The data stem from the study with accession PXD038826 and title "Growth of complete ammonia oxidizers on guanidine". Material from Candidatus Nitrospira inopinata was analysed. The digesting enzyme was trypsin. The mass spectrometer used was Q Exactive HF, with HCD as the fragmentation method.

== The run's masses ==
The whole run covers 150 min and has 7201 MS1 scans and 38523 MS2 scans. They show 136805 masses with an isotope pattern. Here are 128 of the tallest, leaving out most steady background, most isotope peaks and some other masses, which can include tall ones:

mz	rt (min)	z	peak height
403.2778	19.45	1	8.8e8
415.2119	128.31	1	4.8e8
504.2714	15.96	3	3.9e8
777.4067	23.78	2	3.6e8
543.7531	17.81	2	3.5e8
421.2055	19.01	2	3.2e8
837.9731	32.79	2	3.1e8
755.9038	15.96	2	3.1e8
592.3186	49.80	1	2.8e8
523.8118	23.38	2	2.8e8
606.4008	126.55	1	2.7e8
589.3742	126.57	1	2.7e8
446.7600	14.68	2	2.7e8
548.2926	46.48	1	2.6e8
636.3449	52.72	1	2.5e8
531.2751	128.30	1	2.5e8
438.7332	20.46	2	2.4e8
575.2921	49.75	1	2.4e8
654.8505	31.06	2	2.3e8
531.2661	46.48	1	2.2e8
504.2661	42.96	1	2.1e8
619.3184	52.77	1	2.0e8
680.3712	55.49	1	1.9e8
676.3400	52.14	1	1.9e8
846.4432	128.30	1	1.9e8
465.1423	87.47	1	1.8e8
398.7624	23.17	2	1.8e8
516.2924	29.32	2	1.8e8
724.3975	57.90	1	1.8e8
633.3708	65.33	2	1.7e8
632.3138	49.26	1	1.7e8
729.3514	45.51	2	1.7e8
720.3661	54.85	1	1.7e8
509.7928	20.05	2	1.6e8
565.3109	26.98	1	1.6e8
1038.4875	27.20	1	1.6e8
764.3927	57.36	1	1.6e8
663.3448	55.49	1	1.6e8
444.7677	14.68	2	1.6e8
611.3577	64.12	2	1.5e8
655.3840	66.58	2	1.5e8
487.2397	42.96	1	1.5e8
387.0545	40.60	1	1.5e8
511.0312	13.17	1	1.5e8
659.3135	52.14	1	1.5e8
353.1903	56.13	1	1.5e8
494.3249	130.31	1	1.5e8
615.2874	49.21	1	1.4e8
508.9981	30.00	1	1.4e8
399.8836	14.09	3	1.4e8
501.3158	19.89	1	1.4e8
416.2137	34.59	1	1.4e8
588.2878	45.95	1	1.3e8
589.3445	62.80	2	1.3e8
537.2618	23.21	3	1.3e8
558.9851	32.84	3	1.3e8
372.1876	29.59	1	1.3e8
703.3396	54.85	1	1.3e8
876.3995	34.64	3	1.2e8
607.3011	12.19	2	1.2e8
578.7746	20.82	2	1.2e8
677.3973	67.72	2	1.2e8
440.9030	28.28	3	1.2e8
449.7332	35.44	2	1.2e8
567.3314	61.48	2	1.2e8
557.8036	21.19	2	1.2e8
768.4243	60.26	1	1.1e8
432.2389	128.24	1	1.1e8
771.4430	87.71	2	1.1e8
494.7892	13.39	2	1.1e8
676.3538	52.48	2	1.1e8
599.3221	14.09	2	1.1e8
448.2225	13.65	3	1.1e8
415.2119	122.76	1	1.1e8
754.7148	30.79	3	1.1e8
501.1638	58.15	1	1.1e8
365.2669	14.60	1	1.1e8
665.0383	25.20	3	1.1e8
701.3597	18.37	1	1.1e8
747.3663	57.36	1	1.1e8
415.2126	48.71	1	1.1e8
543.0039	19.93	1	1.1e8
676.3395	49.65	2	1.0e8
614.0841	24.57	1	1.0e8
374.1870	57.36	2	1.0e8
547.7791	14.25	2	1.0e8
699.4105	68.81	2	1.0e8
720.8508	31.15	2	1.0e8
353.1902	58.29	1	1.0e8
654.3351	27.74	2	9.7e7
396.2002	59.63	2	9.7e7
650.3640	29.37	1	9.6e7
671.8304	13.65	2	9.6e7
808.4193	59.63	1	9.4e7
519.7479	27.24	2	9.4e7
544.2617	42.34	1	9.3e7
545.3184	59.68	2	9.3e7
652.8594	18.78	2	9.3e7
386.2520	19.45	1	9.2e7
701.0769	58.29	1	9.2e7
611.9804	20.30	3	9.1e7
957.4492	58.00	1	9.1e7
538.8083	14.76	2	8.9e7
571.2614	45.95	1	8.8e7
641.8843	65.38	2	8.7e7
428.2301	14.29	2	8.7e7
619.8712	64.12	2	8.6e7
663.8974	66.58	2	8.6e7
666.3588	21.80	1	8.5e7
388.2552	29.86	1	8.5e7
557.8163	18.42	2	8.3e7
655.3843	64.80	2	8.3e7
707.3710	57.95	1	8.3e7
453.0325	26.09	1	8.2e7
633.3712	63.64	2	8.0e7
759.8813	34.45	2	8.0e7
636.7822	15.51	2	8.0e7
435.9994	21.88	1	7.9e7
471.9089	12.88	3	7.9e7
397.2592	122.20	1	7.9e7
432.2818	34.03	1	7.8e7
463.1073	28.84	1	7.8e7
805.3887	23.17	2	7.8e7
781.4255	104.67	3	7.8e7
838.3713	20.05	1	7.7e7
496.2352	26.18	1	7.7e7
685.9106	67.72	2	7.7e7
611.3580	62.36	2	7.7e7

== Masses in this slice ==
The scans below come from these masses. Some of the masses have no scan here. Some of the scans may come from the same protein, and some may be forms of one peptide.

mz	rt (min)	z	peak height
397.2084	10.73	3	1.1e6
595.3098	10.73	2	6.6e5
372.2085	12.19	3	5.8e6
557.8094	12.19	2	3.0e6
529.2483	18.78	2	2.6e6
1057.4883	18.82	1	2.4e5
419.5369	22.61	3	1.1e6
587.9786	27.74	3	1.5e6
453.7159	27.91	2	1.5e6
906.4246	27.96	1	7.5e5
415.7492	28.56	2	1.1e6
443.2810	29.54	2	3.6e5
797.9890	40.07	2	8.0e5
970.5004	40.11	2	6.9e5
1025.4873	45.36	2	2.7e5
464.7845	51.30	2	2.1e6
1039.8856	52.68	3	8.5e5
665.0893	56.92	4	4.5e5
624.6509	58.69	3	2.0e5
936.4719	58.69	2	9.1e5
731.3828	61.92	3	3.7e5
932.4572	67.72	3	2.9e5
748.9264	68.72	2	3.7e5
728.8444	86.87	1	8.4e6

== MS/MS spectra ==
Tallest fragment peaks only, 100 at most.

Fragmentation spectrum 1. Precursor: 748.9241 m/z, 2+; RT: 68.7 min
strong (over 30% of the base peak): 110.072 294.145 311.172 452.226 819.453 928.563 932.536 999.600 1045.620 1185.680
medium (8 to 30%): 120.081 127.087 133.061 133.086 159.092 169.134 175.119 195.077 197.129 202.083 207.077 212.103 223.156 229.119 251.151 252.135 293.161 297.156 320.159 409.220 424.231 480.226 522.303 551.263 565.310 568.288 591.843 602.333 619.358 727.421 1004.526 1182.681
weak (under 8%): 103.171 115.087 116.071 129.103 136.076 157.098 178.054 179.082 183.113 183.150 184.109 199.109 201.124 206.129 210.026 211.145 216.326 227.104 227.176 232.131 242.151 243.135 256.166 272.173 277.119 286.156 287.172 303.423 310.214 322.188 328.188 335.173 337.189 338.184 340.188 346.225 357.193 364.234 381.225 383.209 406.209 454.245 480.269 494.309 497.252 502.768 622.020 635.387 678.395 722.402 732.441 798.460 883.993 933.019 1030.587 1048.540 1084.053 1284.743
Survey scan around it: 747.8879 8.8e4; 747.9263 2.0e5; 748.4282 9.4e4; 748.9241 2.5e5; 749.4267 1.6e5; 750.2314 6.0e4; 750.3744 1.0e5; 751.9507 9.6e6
Shortlist: {"[+43.0058]-ASLHLLPTLWFR": "75%"}
Identified fragments: y6 819.453, y7 932.536, y8 1045.620, Imm-H 110.072, b4 452.226, y1 175.119, y9 1182.681, b5 565.310, y9²⁺ 591.843, Imm-W 159.092, Imm-F 120.081, a4 424.231, b2 202.083, b3-H2O 297.156, internal-LHL 364.234, b6 678.395, internal-SLH 338.184, y2 322.188, a3 287.172, y5 722.402

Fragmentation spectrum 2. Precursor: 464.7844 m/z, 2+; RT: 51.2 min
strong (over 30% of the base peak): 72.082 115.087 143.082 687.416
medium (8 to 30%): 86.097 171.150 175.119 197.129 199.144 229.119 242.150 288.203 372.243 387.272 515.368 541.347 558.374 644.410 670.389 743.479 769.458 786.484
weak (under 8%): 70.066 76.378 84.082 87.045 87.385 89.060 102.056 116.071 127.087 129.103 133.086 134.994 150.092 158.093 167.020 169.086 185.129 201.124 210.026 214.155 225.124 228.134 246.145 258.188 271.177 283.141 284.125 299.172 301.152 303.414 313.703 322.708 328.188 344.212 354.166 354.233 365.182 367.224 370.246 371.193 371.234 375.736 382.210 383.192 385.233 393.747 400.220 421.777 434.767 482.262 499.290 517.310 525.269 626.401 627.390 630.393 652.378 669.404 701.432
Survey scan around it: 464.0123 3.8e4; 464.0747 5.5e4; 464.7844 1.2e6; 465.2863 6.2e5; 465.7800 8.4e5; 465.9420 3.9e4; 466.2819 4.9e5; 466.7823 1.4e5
Shortlist: {"[+43.0058]-AIALSLAAR": "40%"}
Identified fragments: y1 175.119, Imm-L/I 86.097, a3 271.177, b2 228.134, y5 517.310, y6 630.393, y7 701.432, b3 299.172, y1-NH3 158.093, b5 499.290

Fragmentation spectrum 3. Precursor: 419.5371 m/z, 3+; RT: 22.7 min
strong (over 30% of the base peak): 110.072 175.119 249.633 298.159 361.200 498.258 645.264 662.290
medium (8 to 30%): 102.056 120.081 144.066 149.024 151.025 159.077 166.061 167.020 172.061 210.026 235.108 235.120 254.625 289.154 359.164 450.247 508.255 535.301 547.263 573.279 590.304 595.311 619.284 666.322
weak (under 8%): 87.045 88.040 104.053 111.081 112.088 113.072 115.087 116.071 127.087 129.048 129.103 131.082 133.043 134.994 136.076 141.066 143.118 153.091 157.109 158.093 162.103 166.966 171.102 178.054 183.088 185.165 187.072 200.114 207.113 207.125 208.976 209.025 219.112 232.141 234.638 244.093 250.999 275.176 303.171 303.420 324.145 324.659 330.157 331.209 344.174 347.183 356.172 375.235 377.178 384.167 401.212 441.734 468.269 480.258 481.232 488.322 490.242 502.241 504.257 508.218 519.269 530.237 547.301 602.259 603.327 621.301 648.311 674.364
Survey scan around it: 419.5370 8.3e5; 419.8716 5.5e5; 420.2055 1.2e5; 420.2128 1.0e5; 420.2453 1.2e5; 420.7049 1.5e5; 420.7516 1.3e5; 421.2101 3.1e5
Shortlist: {"[+43.0058]-RFAEDPHWR": "85%"}
Identified fragments: y4²⁺ 298.159, y3²⁺ 249.633, y3 498.258, y2 361.200, b5 662.290, y1 175.119, Imm-H 110.072, b5-NH3 645.264, internal-PH 235.120, Imm-E 102.056, Imm-F 120.081, b4 547.263, y4 595.311, internal-PH-CO 207.125, b1 200.114, b4-NH3 530.237, Imm-R-NH3 112.088, y1-NH3 158.093, b2-NH3 330.157, y2-NH3 344.174, Imm-D 88.040, internal-HW 324.145, y3-NH3 481.232, y1-H2O 157.109, internal-FA 219.112, a4 519.269, b2 347.183

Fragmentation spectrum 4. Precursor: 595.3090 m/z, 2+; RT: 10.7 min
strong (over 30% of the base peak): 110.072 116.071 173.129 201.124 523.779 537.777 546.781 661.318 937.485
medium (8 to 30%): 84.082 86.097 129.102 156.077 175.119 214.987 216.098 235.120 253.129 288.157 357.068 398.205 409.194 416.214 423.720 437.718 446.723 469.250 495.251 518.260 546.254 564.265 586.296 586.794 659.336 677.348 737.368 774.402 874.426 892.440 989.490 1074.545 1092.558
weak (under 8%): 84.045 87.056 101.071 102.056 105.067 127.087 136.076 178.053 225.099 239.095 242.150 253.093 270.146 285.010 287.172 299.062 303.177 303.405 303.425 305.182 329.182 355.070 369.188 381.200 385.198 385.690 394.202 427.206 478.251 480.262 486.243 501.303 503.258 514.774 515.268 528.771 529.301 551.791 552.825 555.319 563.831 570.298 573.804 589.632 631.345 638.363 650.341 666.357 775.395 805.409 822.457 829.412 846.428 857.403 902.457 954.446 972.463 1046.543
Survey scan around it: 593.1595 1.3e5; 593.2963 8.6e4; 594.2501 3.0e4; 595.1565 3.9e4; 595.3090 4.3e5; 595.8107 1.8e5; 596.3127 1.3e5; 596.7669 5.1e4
Shortlist: {"SLSQIHRDHP": "99%"}
Identified fragments: a2 173.129, Imm-H 110.072, b9²⁺ 537.777, y1 116.071, b2 201.124, b8 937.485, y5 661.318, y8 989.490, internal-SQ 216.098, b9 1074.545, y8²⁺ 495.251, y6 774.402, b8²⁺ 469.250, precursor-NH3²⁺ 586.794, b4-H2O 398.205, precursor-H2O²⁺ 586.296, Imm-L/I 86.097, b4 416.214, y2-H2O 235.120, internal-HRDH 546.254, b3 288.157, y2 253.129, internal-HRD 409.194, Imm-Q 101.071, b9-H2O²⁺ 528.771, b7 822.457, a9 1046.543, internal-DH 253.093, y7 902.457, y9²⁺ 551.791, b3-H2O 270.146, internal-DH-CO 225.099, b5 529.301, internal-LSQ 329.182, y8-H2O²⁺ 486.243, a5 501.303, a6 638.363, y8-NH3 972.463, Imm-Q-NH3 84.045, b6 666.357, internal-QI 242.150

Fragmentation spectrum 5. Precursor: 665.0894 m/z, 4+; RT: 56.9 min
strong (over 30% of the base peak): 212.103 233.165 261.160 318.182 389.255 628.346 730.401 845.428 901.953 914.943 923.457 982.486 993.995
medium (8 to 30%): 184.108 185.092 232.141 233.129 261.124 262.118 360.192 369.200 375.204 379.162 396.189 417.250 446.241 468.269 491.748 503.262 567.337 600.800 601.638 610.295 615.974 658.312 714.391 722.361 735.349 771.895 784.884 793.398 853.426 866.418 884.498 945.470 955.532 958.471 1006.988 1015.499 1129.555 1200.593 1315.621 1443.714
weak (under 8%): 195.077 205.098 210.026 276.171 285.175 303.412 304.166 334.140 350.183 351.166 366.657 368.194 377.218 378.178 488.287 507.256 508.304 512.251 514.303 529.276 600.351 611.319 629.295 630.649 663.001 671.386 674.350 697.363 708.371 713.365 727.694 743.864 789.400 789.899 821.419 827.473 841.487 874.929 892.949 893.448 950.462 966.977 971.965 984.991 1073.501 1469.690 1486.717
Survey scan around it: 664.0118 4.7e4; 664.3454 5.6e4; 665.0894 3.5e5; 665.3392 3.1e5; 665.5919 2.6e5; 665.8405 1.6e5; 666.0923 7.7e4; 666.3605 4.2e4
Shortlist: {"LFGVPNPSPYVK[+43.0058]DAFHDYVVHGR": "75%"}
Identified fragments: internal-PN 212.103, a2 233.165, b3 318.182, b2 261.160, b6 628.346, y8 982.486, a4 389.255, y6 730.401, y15²⁺ 923.457, y7 845.428, y15-NH3²⁺ 914.943, internal-PY 261.124, y11 1315.621, y4 468.269, y3 369.200, internal-PY-CO 233.129, y10 1200.593, y9 1129.555, b4 417.250, internal-PN-CO 184.108, y2 232.141, y11²⁺ 658.312, y17²⁺ 1015.499, y5 567.337, y15³⁺ 615.974, internal-PYV 360.192, internal-PNPS 396.189, y8²⁺ 491.748, y13-NH3²⁺ 784.884, y13²⁺ 793.398, y14-NH3²⁺ 866.418, y17-NH3²⁺ 1006.988, y12-NH3²⁺ 735.349, internal-PS 185.092, y10²⁺ 600.800, y12²⁺ 743.864, y14²⁺ 874.929, y12-NH3 1469.690, b5 514.303, a6 600.351, internal-FG 205.098, internal-FGV 304.166, internal-GVPN 368.194, y16²⁺ 966.977, b7-NH3 708.371, internal-DAF 334.140, b6-NH3 611.319, y12 1486.717

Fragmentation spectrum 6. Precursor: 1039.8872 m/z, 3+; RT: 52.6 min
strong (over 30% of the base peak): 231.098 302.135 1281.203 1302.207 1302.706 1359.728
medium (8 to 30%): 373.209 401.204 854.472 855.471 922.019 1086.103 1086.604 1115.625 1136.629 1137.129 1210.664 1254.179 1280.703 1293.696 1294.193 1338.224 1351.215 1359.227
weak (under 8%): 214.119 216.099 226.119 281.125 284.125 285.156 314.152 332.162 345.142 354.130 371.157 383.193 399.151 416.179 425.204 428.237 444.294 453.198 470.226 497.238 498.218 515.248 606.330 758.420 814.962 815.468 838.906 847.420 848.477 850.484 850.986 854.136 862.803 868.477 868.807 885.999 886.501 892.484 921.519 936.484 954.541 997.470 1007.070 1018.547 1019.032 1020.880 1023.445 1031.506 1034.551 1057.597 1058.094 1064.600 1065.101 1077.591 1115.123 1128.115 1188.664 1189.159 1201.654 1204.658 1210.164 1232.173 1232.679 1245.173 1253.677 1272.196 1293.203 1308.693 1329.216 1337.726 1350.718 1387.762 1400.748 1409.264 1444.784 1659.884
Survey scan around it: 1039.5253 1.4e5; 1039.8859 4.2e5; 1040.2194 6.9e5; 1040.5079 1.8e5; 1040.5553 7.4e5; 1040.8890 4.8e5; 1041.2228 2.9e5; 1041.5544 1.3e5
Shortlist: {"TEAVNPSFTGTK[+43.0058]AAALYRLEVPAGGEAVVR": "90%"}
Identified fragments: b3 302.135, b2 231.098, y25²⁺ 1302.207, y22²⁺ iso1 1137.129, y25-NH3²⁺ iso1 1294.193, y21²⁺ iso1 1086.604, y23²⁺ iso1 1210.664, y25-NH3²⁺ 1293.696, y24²⁺ iso1 1254.179, y26-NH3²⁺ iso1 1351.215, y22²⁺ 1136.629, y9 855.471, b4 401.204, y21²⁺ 1086.103, y26²⁺ 1359.227, y18²⁺ iso1 922.019, a4 373.209, internal-AVN 285.156, y18²⁺ 921.519, y26-NH3²⁺ 1350.718, y17²⁺ iso1 886.501, y23²⁺ 1210.164, b5 515.248, y24²⁺ 1253.677, y10 954.541, y4 444.294, y16²⁺ iso1 850.986, y22-NH3²⁺ 1128.115, y17²⁺ 885.999, b5-NH3 498.218, y20²⁺ iso1 1058.094, y21-NH3²⁺ 1077.591, b5-H2O 497.238, y15²⁺ iso1 815.468, y16²⁺ 850.484, y19²⁺ 1007.070, b3-H2O 284.125, y8 758.420, internal-AAA 214.119, y23-NH3²⁺ 1201.654, y15²⁺ 814.962, y24-NH3²⁺ 1245.173, internal-PSF 332.162, y9²⁺ 428.237, b4-H2O 383.193, y25-H2O²⁺ 1293.203, y20²⁺ 1057.597, internal-PSF-H2O 314.152, internal-PAG 226.119

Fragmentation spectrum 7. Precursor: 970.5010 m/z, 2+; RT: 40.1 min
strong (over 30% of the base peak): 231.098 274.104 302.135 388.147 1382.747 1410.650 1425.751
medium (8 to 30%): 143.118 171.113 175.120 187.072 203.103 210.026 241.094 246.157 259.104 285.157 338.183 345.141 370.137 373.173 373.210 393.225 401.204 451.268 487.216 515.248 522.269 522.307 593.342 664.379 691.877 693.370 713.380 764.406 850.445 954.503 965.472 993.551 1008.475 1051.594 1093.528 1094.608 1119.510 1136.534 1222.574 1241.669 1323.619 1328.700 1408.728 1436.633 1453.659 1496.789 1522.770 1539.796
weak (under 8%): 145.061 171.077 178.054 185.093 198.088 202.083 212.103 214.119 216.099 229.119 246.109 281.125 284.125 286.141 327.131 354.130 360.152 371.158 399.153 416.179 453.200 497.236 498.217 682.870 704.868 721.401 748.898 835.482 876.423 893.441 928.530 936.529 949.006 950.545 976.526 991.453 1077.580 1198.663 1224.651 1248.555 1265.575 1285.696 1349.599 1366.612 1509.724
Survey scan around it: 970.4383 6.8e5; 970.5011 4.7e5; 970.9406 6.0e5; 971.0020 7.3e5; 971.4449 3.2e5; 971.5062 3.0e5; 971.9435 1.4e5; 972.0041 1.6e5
Against scan 6, the neutral mass is about 1177.65 Da lighter. The peaks in common include scan 6's b2, b3, b4 and b5. Moved by the same mass, divided by the ion's charge: scan 6's y25²⁺ to 713.380 (y13²⁺ here).
Shortlist: {"TEAVNPSFTGTK[+43.0058]AAALYR": "90%"}
Identified fragments: b3 302.135, y13 1425.751, b2 231.098, y1 175.120, y10 1094.608, y14 1539.796, y9 993.551, y13-NH3 1408.728, b4 401.204, a4 373.210, y11 1241.669, y6 664.379, a2 203.103, y2 338.183, y5 593.342, y12 1328.700, internal-AVN 285.157, internal-AV-CO 143.118, y4 522.307, internal-AV 171.113, y3 451.268, y13²⁺ 713.380, b5 515.248, y14-NH3 1522.770, internal-NP 212.103, y7 835.482, b3-H2O 284.125, y10-NH3 1077.580, b5-H2O 497.236, internal-VN 214.119, y13-NH3²⁺ 704.868, y8 936.529, internal-PS 185.093, y9-NH3 976.526, b5-NH3 498.217, y11-NH3 1224.651

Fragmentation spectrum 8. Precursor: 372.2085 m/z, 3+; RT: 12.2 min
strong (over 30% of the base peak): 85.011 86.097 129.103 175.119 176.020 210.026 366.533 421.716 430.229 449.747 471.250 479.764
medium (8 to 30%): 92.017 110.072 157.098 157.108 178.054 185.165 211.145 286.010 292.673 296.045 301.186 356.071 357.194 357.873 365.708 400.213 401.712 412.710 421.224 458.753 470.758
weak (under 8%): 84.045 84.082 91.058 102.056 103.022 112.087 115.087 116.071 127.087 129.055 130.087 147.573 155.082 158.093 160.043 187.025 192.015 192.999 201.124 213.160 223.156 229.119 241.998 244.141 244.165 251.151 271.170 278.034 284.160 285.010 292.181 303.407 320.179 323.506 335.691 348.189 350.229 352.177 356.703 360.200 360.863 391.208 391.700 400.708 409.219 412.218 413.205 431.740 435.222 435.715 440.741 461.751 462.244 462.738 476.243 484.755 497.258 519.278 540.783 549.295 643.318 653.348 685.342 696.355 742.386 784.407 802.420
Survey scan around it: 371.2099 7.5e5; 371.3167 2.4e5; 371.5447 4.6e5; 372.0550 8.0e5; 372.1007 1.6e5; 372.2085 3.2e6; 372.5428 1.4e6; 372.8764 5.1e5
Shortlist: {"[+43.0058]-LVEENRRR": "90%"}
Identified fragments: Imm-L/I 86.097, y7²⁺ 479.764, a1 129.103, y6²⁺ 430.229, y7-NH3²⁺ 471.250, y1 175.119, y6-NH3²⁺ 421.716, precursor-NH3³⁺ 366.533, b1 157.098, y6-H2O²⁺ 421.224, y4²⁺ 301.186, y5²⁺ 365.708, y5-NH3²⁺ 357.194, y4-NH3²⁺ 292.673, y1-H2O 157.108, Imm-R-NH3 112.087, b7-NH3²⁺ 462.244, internal-VE-CO 201.124, Imm-E 102.056, y5-H2O²⁺ 356.703, y7³⁺ 320.179, internal-VE 229.119, y5³⁺ 244.141, y1-NH3 158.093, y3²⁺ 244.165, b7-H2O²⁺ 461.751, Imm-E-H2O 84.045

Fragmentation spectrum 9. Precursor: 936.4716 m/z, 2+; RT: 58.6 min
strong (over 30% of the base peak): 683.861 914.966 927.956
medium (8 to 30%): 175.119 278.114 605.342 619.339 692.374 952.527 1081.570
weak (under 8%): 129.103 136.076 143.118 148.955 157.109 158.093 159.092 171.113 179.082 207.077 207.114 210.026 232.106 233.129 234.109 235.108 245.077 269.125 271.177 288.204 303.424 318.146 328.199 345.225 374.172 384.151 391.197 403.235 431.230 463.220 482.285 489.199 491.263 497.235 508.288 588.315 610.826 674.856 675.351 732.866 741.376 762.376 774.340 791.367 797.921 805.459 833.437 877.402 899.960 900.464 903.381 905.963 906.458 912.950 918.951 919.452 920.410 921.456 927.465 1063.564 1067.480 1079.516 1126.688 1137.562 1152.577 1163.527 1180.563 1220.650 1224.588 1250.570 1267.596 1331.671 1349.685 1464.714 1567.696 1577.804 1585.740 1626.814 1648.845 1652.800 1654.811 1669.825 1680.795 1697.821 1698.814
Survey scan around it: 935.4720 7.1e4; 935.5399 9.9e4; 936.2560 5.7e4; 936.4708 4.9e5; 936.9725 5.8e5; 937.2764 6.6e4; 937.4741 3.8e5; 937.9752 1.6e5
Shortlist: {"[+43.0058]-YALDEREFLSPYGLR": "85%"}
Identified fragments: precursor-NH3²⁺ 927.956, y11²⁺ 683.861, y1 175.119, y10²⁺ 619.339, y5 605.342, y6 692.374, b2 278.114, y9 1081.570, y8 952.527, b1 207.077, y6-NH3 675.351, y11-H2O²⁺ 674.856, y5-NH3 588.315, y7 805.459, Imm-Y 136.076, a1 179.082, y12-NH3 1464.714, y3-NH3 328.199, b10 1267.596, y1-NH3 158.093, y12²⁺ 741.376, b10-NH3 1250.570, internal-PYG 318.146, b9 1180.563, precursor-H2O²⁺ 927.465, y3 345.225, y11-NH3 1349.685, y10-NH3 1220.650, y2-NH3 271.177, y14²⁺ 833.437, y13-NH3 1577.804, b14 iso1 1698.814, a14 1669.825, b14-NH3 1680.795, y2 288.204, b6-NH3 774.340, y10-NH3²⁺ 610.826, b7-NH3 903.381, y1-H2O 157.109, b7 920.410, internal-DE 245.077, y14-NH3 1648.845, internal-GL 171.113, internal-GL-CO 143.118, y9-H2O 1063.564, y4 508.288, y13²⁺ 797.921, y12-NH3²⁺ 732.866, b6 791.367, y7²⁺ 403.235, b3 391.197, internal-PYGL 431.230, b14 1697.821, b13-NH3 1567.696, y4-NH3 491.263, a9 1152.577, b8 1067.480

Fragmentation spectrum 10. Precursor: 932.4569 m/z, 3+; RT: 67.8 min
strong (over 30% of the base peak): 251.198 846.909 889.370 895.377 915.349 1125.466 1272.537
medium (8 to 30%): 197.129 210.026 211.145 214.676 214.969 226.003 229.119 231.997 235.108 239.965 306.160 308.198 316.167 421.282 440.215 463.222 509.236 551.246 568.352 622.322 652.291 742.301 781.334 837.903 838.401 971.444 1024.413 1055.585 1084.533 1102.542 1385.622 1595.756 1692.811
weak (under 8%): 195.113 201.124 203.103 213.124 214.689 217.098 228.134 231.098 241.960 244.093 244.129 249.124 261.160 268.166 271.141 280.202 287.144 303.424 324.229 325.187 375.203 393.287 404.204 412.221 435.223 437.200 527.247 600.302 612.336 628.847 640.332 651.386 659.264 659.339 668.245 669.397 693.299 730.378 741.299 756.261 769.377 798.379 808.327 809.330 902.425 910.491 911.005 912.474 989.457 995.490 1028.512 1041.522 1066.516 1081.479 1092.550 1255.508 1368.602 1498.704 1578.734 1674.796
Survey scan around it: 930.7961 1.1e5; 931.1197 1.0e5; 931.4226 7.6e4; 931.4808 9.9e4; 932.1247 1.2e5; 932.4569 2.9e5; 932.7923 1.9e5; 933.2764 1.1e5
Shortlist: {"FSVEPVAGDSIPPLLFTENETNMMR at M+1": "99%"}
Identified fragments: y14²⁺ 846.909, y10 1272.537, y9 1125.466, y7 895.377, y5 652.291, internal-IPPL 421.282, internal-IPP 308.198, y14 1692.811, b11 1102.542, y8 1024.413, internal-PVAGD 440.215, y14-NH3²⁺ 838.401, y13 1595.756, b3-H2O 316.167, y11 1385.622, b11-H2O 1084.533, y14-H2O²⁺ 837.903, y4 551.246, internal-IP 211.145, b4 463.222, y6 781.334, internal-PV 197.129, internal-PPLLF 568.352, b10-H2O 971.444, y2 306.160, b2 235.108, internal-VE 229.119, b10 989.457, internal-PVAGDS 527.247, internal-PVA 268.166, internal-SI 201.124, b7 730.378, y14-H2O 1674.796, b9 902.425, y10-NH3 1255.508, y13²⁺ 798.379, internal-PP 195.113, y12 1498.704, internal-TE-CO 203.103, internal-PLL 324.229, internal-EN 244.093, internal-LF 261.160, b6 659.339, internal-PPLLFT 669.397, internal-VAG 228.134, internal-PVAG 325.187, a4 435.223, y3 437.200, internal-FT 249.124, y13-NH3 1578.734, y11-NH3 1368.602, b2-H2O 217.098, internal-TE 231.098

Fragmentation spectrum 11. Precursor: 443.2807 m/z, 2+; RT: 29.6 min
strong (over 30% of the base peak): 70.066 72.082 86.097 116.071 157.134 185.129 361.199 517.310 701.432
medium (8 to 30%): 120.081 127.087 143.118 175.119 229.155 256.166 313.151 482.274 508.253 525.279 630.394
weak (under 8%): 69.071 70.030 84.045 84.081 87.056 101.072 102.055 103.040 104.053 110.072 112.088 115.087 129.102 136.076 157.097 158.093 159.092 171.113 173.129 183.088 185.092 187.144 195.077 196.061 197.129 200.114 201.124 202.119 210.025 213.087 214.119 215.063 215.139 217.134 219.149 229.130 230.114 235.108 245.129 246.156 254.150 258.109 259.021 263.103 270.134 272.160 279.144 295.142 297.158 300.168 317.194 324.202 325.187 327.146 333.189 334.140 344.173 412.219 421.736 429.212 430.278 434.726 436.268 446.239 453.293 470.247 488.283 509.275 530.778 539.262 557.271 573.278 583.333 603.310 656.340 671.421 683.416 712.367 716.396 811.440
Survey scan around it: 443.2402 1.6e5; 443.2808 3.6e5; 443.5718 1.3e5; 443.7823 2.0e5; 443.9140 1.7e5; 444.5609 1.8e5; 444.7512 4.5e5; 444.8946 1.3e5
Shortlist: {"AIALSLAAR": "99%"}
Identified fragments: Imm-L/I 86.097, a2 157.134, y7 701.432, b2 185.129, y5 517.310, y1 175.119, b3 256.166, y6 630.394, y4 430.278, y3 317.194, y1-NH3 158.093, internal-ALS 272.160, Imm-R-NH3 112.088, y3-NH3 300.168, internal-LS 201.124, internal-LS-CO 173.129, y2-NH3 229.130, y2 246.156, internal-ALS-H2O 254.150, y7-H2O 683.416

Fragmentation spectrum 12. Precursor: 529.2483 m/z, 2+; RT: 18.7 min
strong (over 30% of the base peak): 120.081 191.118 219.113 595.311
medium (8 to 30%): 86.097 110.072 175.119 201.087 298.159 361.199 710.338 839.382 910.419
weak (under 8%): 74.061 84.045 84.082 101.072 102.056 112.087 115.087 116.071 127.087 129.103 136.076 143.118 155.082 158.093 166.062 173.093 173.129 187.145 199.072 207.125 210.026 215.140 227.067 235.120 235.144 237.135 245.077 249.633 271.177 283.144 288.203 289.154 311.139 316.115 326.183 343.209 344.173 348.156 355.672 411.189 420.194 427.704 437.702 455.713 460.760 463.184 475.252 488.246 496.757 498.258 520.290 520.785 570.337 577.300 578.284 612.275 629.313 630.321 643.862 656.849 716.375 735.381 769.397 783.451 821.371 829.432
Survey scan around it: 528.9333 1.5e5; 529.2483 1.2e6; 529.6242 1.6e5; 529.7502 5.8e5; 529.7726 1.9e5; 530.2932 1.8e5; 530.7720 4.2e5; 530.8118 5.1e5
Against scan 3, this peptide measures about 199.11 Da lighter. Recurring here: that scan's y1, y2, y3, y4 and y4²⁺. Moved by the same mass: scan 3's b4 to 348.156 (b3 here), b5 to 463.184 (b4 here).
Shortlist: {"FAEDPHWR": "99%"}
Identified fragments: y4 595.311, Imm-F 120.081, a2 191.118, b2 219.113, y4²⁺ 298.159, y1 175.119, y6 839.382, y2 361.199, y7 910.419, Imm-H 110.072, y5 710.338, internal-AE 201.087, y7²⁺ 455.713, y3 498.258, internal-PH 235.120, y6-H2O²⁺ 411.189, y4-NH3 578.284, internal-AED 316.115, internal-AE-CO 173.093, Imm-E 102.056, Imm-E-H2O 84.045, b3 348.156, y6²⁺ 420.194, y5²⁺ 355.672, internal-ED 245.077, internal-ED-H2O 227.067, b4 463.184, y6-H2O 821.371, y2-NH3 344.173, internal-PH-CO 207.125, y1-NH3 158.093, Imm-R-NH3 112.087, y4-H2O 577.300

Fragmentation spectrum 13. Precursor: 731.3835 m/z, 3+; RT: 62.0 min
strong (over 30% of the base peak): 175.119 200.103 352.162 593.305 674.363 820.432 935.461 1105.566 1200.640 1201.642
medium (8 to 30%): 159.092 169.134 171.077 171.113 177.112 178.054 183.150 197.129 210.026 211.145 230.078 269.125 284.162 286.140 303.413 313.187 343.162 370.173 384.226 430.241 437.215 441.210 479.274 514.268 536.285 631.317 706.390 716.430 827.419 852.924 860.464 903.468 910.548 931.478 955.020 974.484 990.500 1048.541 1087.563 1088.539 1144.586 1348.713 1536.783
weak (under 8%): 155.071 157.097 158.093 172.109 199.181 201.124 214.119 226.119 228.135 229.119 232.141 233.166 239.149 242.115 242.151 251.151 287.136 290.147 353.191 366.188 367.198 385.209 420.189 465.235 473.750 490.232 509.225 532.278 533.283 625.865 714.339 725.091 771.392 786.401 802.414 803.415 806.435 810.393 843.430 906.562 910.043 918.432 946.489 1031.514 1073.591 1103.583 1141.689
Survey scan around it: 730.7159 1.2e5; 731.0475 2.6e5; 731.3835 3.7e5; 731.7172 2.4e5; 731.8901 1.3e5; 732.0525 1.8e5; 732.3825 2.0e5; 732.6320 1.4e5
Shortlist: {"GK[+43.0058]HLFSGGFLGLDNIGVFDR": "85%"}
Identified fragments: y5 593.305, y1 175.119, y12-H2O²⁺ 674.363, y8 935.461, y10 1105.566, y11-H2O iso1 1201.642, y11-H2O 1200.640, y7 820.432, b9 974.484, y3 437.215, y6 706.390, internal-LDN 343.162, b8 827.419, y9 1048.541, y10-NH3 1088.539, internal-GLD 286.140, internal-LG 171.113, b4 479.274, y4 536.285, b11 1144.586, internal-NIGV 384.226, internal-DN 230.078, b10 1087.563, internal-LD 229.119, y8-NH3 918.432, internal-HL 251.151, a9 946.489, y3-NH3 420.189, internal-GV 157.097, y1-NH3 158.093, y2 290.147, b3 366.188, y9-NH3 1031.514, internal-NI 228.135, b8-NH3 810.393, internal-LD-CO 201.124

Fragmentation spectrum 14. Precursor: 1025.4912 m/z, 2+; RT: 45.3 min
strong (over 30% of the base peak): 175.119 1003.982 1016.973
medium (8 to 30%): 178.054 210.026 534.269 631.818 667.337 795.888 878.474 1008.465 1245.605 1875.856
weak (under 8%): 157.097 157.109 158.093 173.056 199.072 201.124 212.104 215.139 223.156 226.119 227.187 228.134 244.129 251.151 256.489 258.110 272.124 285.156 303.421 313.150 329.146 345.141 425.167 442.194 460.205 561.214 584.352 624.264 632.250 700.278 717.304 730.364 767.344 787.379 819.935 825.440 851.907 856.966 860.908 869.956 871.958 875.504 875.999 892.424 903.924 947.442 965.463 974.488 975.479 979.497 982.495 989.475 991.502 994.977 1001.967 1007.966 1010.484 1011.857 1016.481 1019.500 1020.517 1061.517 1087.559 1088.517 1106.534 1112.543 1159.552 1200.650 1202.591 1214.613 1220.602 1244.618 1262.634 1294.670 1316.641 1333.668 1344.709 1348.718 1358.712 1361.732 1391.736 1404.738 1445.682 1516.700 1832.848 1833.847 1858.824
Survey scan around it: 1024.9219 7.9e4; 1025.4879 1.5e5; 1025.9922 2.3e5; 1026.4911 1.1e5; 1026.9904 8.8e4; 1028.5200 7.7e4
Shortlist: {"[+43.0058]-LSSEQEAPSSPFGRPFDR": "40%"}
Identified fragments: precursor-NH3²⁺ 1016.973, y1 175.119, y12²⁺ 667.337, y11-NH3 1245.605, y4 534.269, y14²⁺ 795.888, b17 1875.856, y11²⁺ 631.818, y8-NH3 974.488, b17-NH3 1858.824, precursor-H2O²⁺ 1016.481, y17²⁺ 947.442, y12-NH3 1316.641, y14-NH3²⁺ 787.379, internal-EQ 258.110, b14 1516.700, b6 717.304, b2 244.129, internal-QEA 329.146, b4 460.205, y13-NH3 1445.682, b2-H2O 226.119, y11-H2O 1244.618, b3-H2O 313.150, y16²⁺ 903.924, y9-NH3 1061.517, y1-NH3 158.093, internal-SEQ 345.141, b4-H2O 442.194, y11 1262.634, b1 157.097, y1-H2O 157.109, b6-NH3 700.278, y6-NH3 730.364, y12 1333.668, internal-PSS 272.124

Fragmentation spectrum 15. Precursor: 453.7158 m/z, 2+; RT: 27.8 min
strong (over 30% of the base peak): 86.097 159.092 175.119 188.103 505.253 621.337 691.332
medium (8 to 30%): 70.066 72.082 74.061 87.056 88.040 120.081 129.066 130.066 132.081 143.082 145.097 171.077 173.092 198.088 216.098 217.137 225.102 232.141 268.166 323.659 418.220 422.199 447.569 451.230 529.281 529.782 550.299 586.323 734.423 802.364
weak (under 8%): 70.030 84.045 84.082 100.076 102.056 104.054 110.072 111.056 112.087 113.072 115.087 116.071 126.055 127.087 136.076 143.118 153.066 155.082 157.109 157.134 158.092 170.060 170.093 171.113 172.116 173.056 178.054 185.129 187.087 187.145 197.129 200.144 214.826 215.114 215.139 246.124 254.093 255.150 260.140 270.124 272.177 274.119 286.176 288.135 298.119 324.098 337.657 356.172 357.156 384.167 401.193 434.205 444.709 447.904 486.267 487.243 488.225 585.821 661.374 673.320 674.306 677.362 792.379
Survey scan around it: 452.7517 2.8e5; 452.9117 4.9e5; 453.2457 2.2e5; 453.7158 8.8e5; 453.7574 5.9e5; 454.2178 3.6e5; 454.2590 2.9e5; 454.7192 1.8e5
Shortlist: {"NTWSWGR": "99%"}
Identified fragments: y4 505.253, Imm-W 159.092, y5 691.332, a2 188.103, y1 175.119, Imm-T 74.061, y3 418.220, b2 216.098, a1 87.056, y2 232.141, b2-H2O 198.088, y2-NH3 215.114, Imm-R-NH3 112.087, y1-NH3 158.092, y3-NH3 401.193, b3-H2O 384.167, y5-NH3 674.306, y4-NH3 488.225, y1-H2O 157.109, y6 792.379, y5-NH3²⁺ 337.657, y5-H2O 673.320, precursor-H2O²⁺ 444.709, y4-H2O 487.243

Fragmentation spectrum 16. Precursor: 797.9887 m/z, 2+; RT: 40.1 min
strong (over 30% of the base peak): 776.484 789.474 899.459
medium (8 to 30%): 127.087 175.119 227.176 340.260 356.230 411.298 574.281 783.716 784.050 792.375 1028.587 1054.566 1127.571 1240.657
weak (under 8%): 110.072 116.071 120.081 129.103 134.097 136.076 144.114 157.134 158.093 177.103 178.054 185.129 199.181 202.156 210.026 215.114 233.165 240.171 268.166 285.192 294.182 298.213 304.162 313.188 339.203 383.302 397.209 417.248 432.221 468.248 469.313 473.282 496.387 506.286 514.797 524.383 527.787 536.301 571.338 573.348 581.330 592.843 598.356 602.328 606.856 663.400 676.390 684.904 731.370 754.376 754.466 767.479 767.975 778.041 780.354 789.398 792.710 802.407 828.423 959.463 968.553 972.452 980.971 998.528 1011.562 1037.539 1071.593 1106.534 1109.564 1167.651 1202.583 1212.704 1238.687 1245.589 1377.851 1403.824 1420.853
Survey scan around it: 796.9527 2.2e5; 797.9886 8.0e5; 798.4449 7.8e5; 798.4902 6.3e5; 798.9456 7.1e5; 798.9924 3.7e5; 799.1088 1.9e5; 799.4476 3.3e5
Shortlist: {"LLLAIPTK[+43.0058]ERLER": "80%"}
Identified fragments: precursor-NH3²⁺ 789.474, y1 175.119, b4 411.298, b3 340.260, b2 227.176, y8-NH3 1054.566, internal-LLA 298.213, y8 1071.593, a2 199.181, y8²⁺ 536.301, a4 383.302, y4 573.348, y8-NH3²⁺ 527.787, y11²⁺ 684.904, b12 1420.853, y9²⁺ 592.843, y1-NH3 158.093, y11-NH3²⁺ 676.390, a5 496.387, y9-NH3 1167.651, b5 524.383, y3 417.248, y10-NH3 1238.687, b12-NH3 1403.824, y2 304.162

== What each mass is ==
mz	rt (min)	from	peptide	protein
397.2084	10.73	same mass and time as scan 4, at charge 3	SLSQIHRDHP	Mannosylglycerate hydrolase MGH1-like glycoside hydrolase domain-containing protein (A0A0S4KMP4)
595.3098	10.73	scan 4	SLSQIHRDHP	Mannosylglycerate hydrolase MGH1-like glycoside hydrolase domain-containing protein (A0A0S4KMP4)
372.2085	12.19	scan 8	[+43.0058]-LVEENRRR	Mannosylglycerate hydrolase MGH1-like glycoside hydrolase domain-containing protein (A0A0S4KMP4)
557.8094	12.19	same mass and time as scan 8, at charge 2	[+43.0058]-LVEENRRR	Mannosylglycerate hydrolase MGH1-like glycoside hydrolase domain-containing protein (A0A0S4KMP4)
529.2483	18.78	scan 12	FAEDPHWR	Mannosylglycerate hydrolase MGH1-like glycoside hydrolase domain-containing protein (A0A0S4KMP4)
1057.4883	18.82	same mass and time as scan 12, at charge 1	FAEDPHWR	Mannosylglycerate hydrolase MGH1-like glycoside hydrolase domain-containing protein (A0A0S4KMP4)
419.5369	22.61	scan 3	[+43.0058]-RFAEDPHWR	Mannosylglycerate hydrolase MGH1-like glycoside hydrolase domain-containing protein (A0A0S4KMP4)
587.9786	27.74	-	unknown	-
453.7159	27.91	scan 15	NTWSWGR	Mannosylglycerate hydrolase MGH1-like glycoside hydrolase domain-containing protein (A0A0S4KMP4)
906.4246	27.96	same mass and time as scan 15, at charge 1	NTWSWGR	Mannosylglycerate hydrolase MGH1-like glycoside hydrolase domain-containing protein (A0A0S4KMP4)
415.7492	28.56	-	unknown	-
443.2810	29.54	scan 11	AIALSLAAR	Mannosylglycerate hydrolase MGH1-like glycoside hydrolase domain-containing protein (A0A0S4KMP4)
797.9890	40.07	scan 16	LLLAIPTK[+43.0058]ERLER (uncertain)	Mannosylglycerate hydrolase MGH1-like glycoside hydrolase domain-containing protein (A0A0S4KMP4), if the peptide is right
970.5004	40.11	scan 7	TEAVNPSFTGTK[+43.0058]AAALYR	Mannosylglycerate hydrolase MGH1-like glycoside hydrolase domain-containing protein (A0A0S4KMP4)
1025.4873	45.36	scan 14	[+43.0058]-LSSEQEAPSSPFGRPFDR (only a guess)	Mannosylglycerate hydrolase MGH1-like glycoside hydrolase domain-containing protein (A0A0S4KMP4), if the peptide is right
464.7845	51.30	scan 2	[+43.0058]-AIALSLAAR (only a guess)	Mannosylglycerate hydrolase MGH1-like glycoside hydrolase domain-containing protein (A0A0S4KMP4), if the peptide is right
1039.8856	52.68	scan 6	TEAVNPSFTGTK[+43.0058]AAALYRLEVPAGGEAVVR	Mannosylglycerate hydrolase MGH1-like glycoside hydrolase domain-containing protein (A0A0S4KMP4)
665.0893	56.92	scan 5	LFGVPNPSPYVK[+43.0058]DAFHDYVVHGR (uncertain)	Mannosylglycerate hydrolase MGH1-like glycoside hydrolase domain-containing protein (A0A0S4KMP4), if the peptide is right
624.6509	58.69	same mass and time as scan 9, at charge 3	[+43.0058]-YALDEREFLSPYGLR	Mannosylglycerate hydrolase MGH1-like glycoside hydrolase domain-containing protein (A0A0S4KMP4)
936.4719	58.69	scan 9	[+43.0058]-YALDEREFLSPYGLR	Mannosylglycerate hydrolase MGH1-like glycoside hydrolase domain-containing protein (A0A0S4KMP4)
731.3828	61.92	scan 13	GK[+43.0058]HLFSGGFLGLDNIGVFDR	Mannosylglycerate hydrolase MGH1-like glycoside hydrolase domain-containing protein (A0A0S4KMP4)
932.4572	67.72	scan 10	FSVEPVAGDSIPPLLFTENETNMMR at M+1	Mannosylglycerate hydrolase MGH1-like glycoside hydrolase domain-containing protein (A0A0S4KMP4)
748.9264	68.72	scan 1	[+43.0058]-ASLHLLPTLWFR (uncertain)	Mannosylglycerate hydrolase MGH1-like glycoside hydrolase domain-containing protein (A0A0S4KMP4), if the peptide is right
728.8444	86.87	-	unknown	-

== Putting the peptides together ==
- Scans 3, 4, 6, 7, 8, 9, 10, 11, 12, 13 and 15: 11 peptides of Mannosylglycerate hydrolase MGH1-like glycoside hydrolase domain-containing protein (NITINOP_0664, A0A0S4KMP4, Candidatus Nitrospira). These scans cover residues 144-151, 212-218, 249-273, 297-326, 536-555, 718-742, 815-823 and 844-852 of its 909 residues. Scans 1, 2, 5, 14 and 16 may belong here too.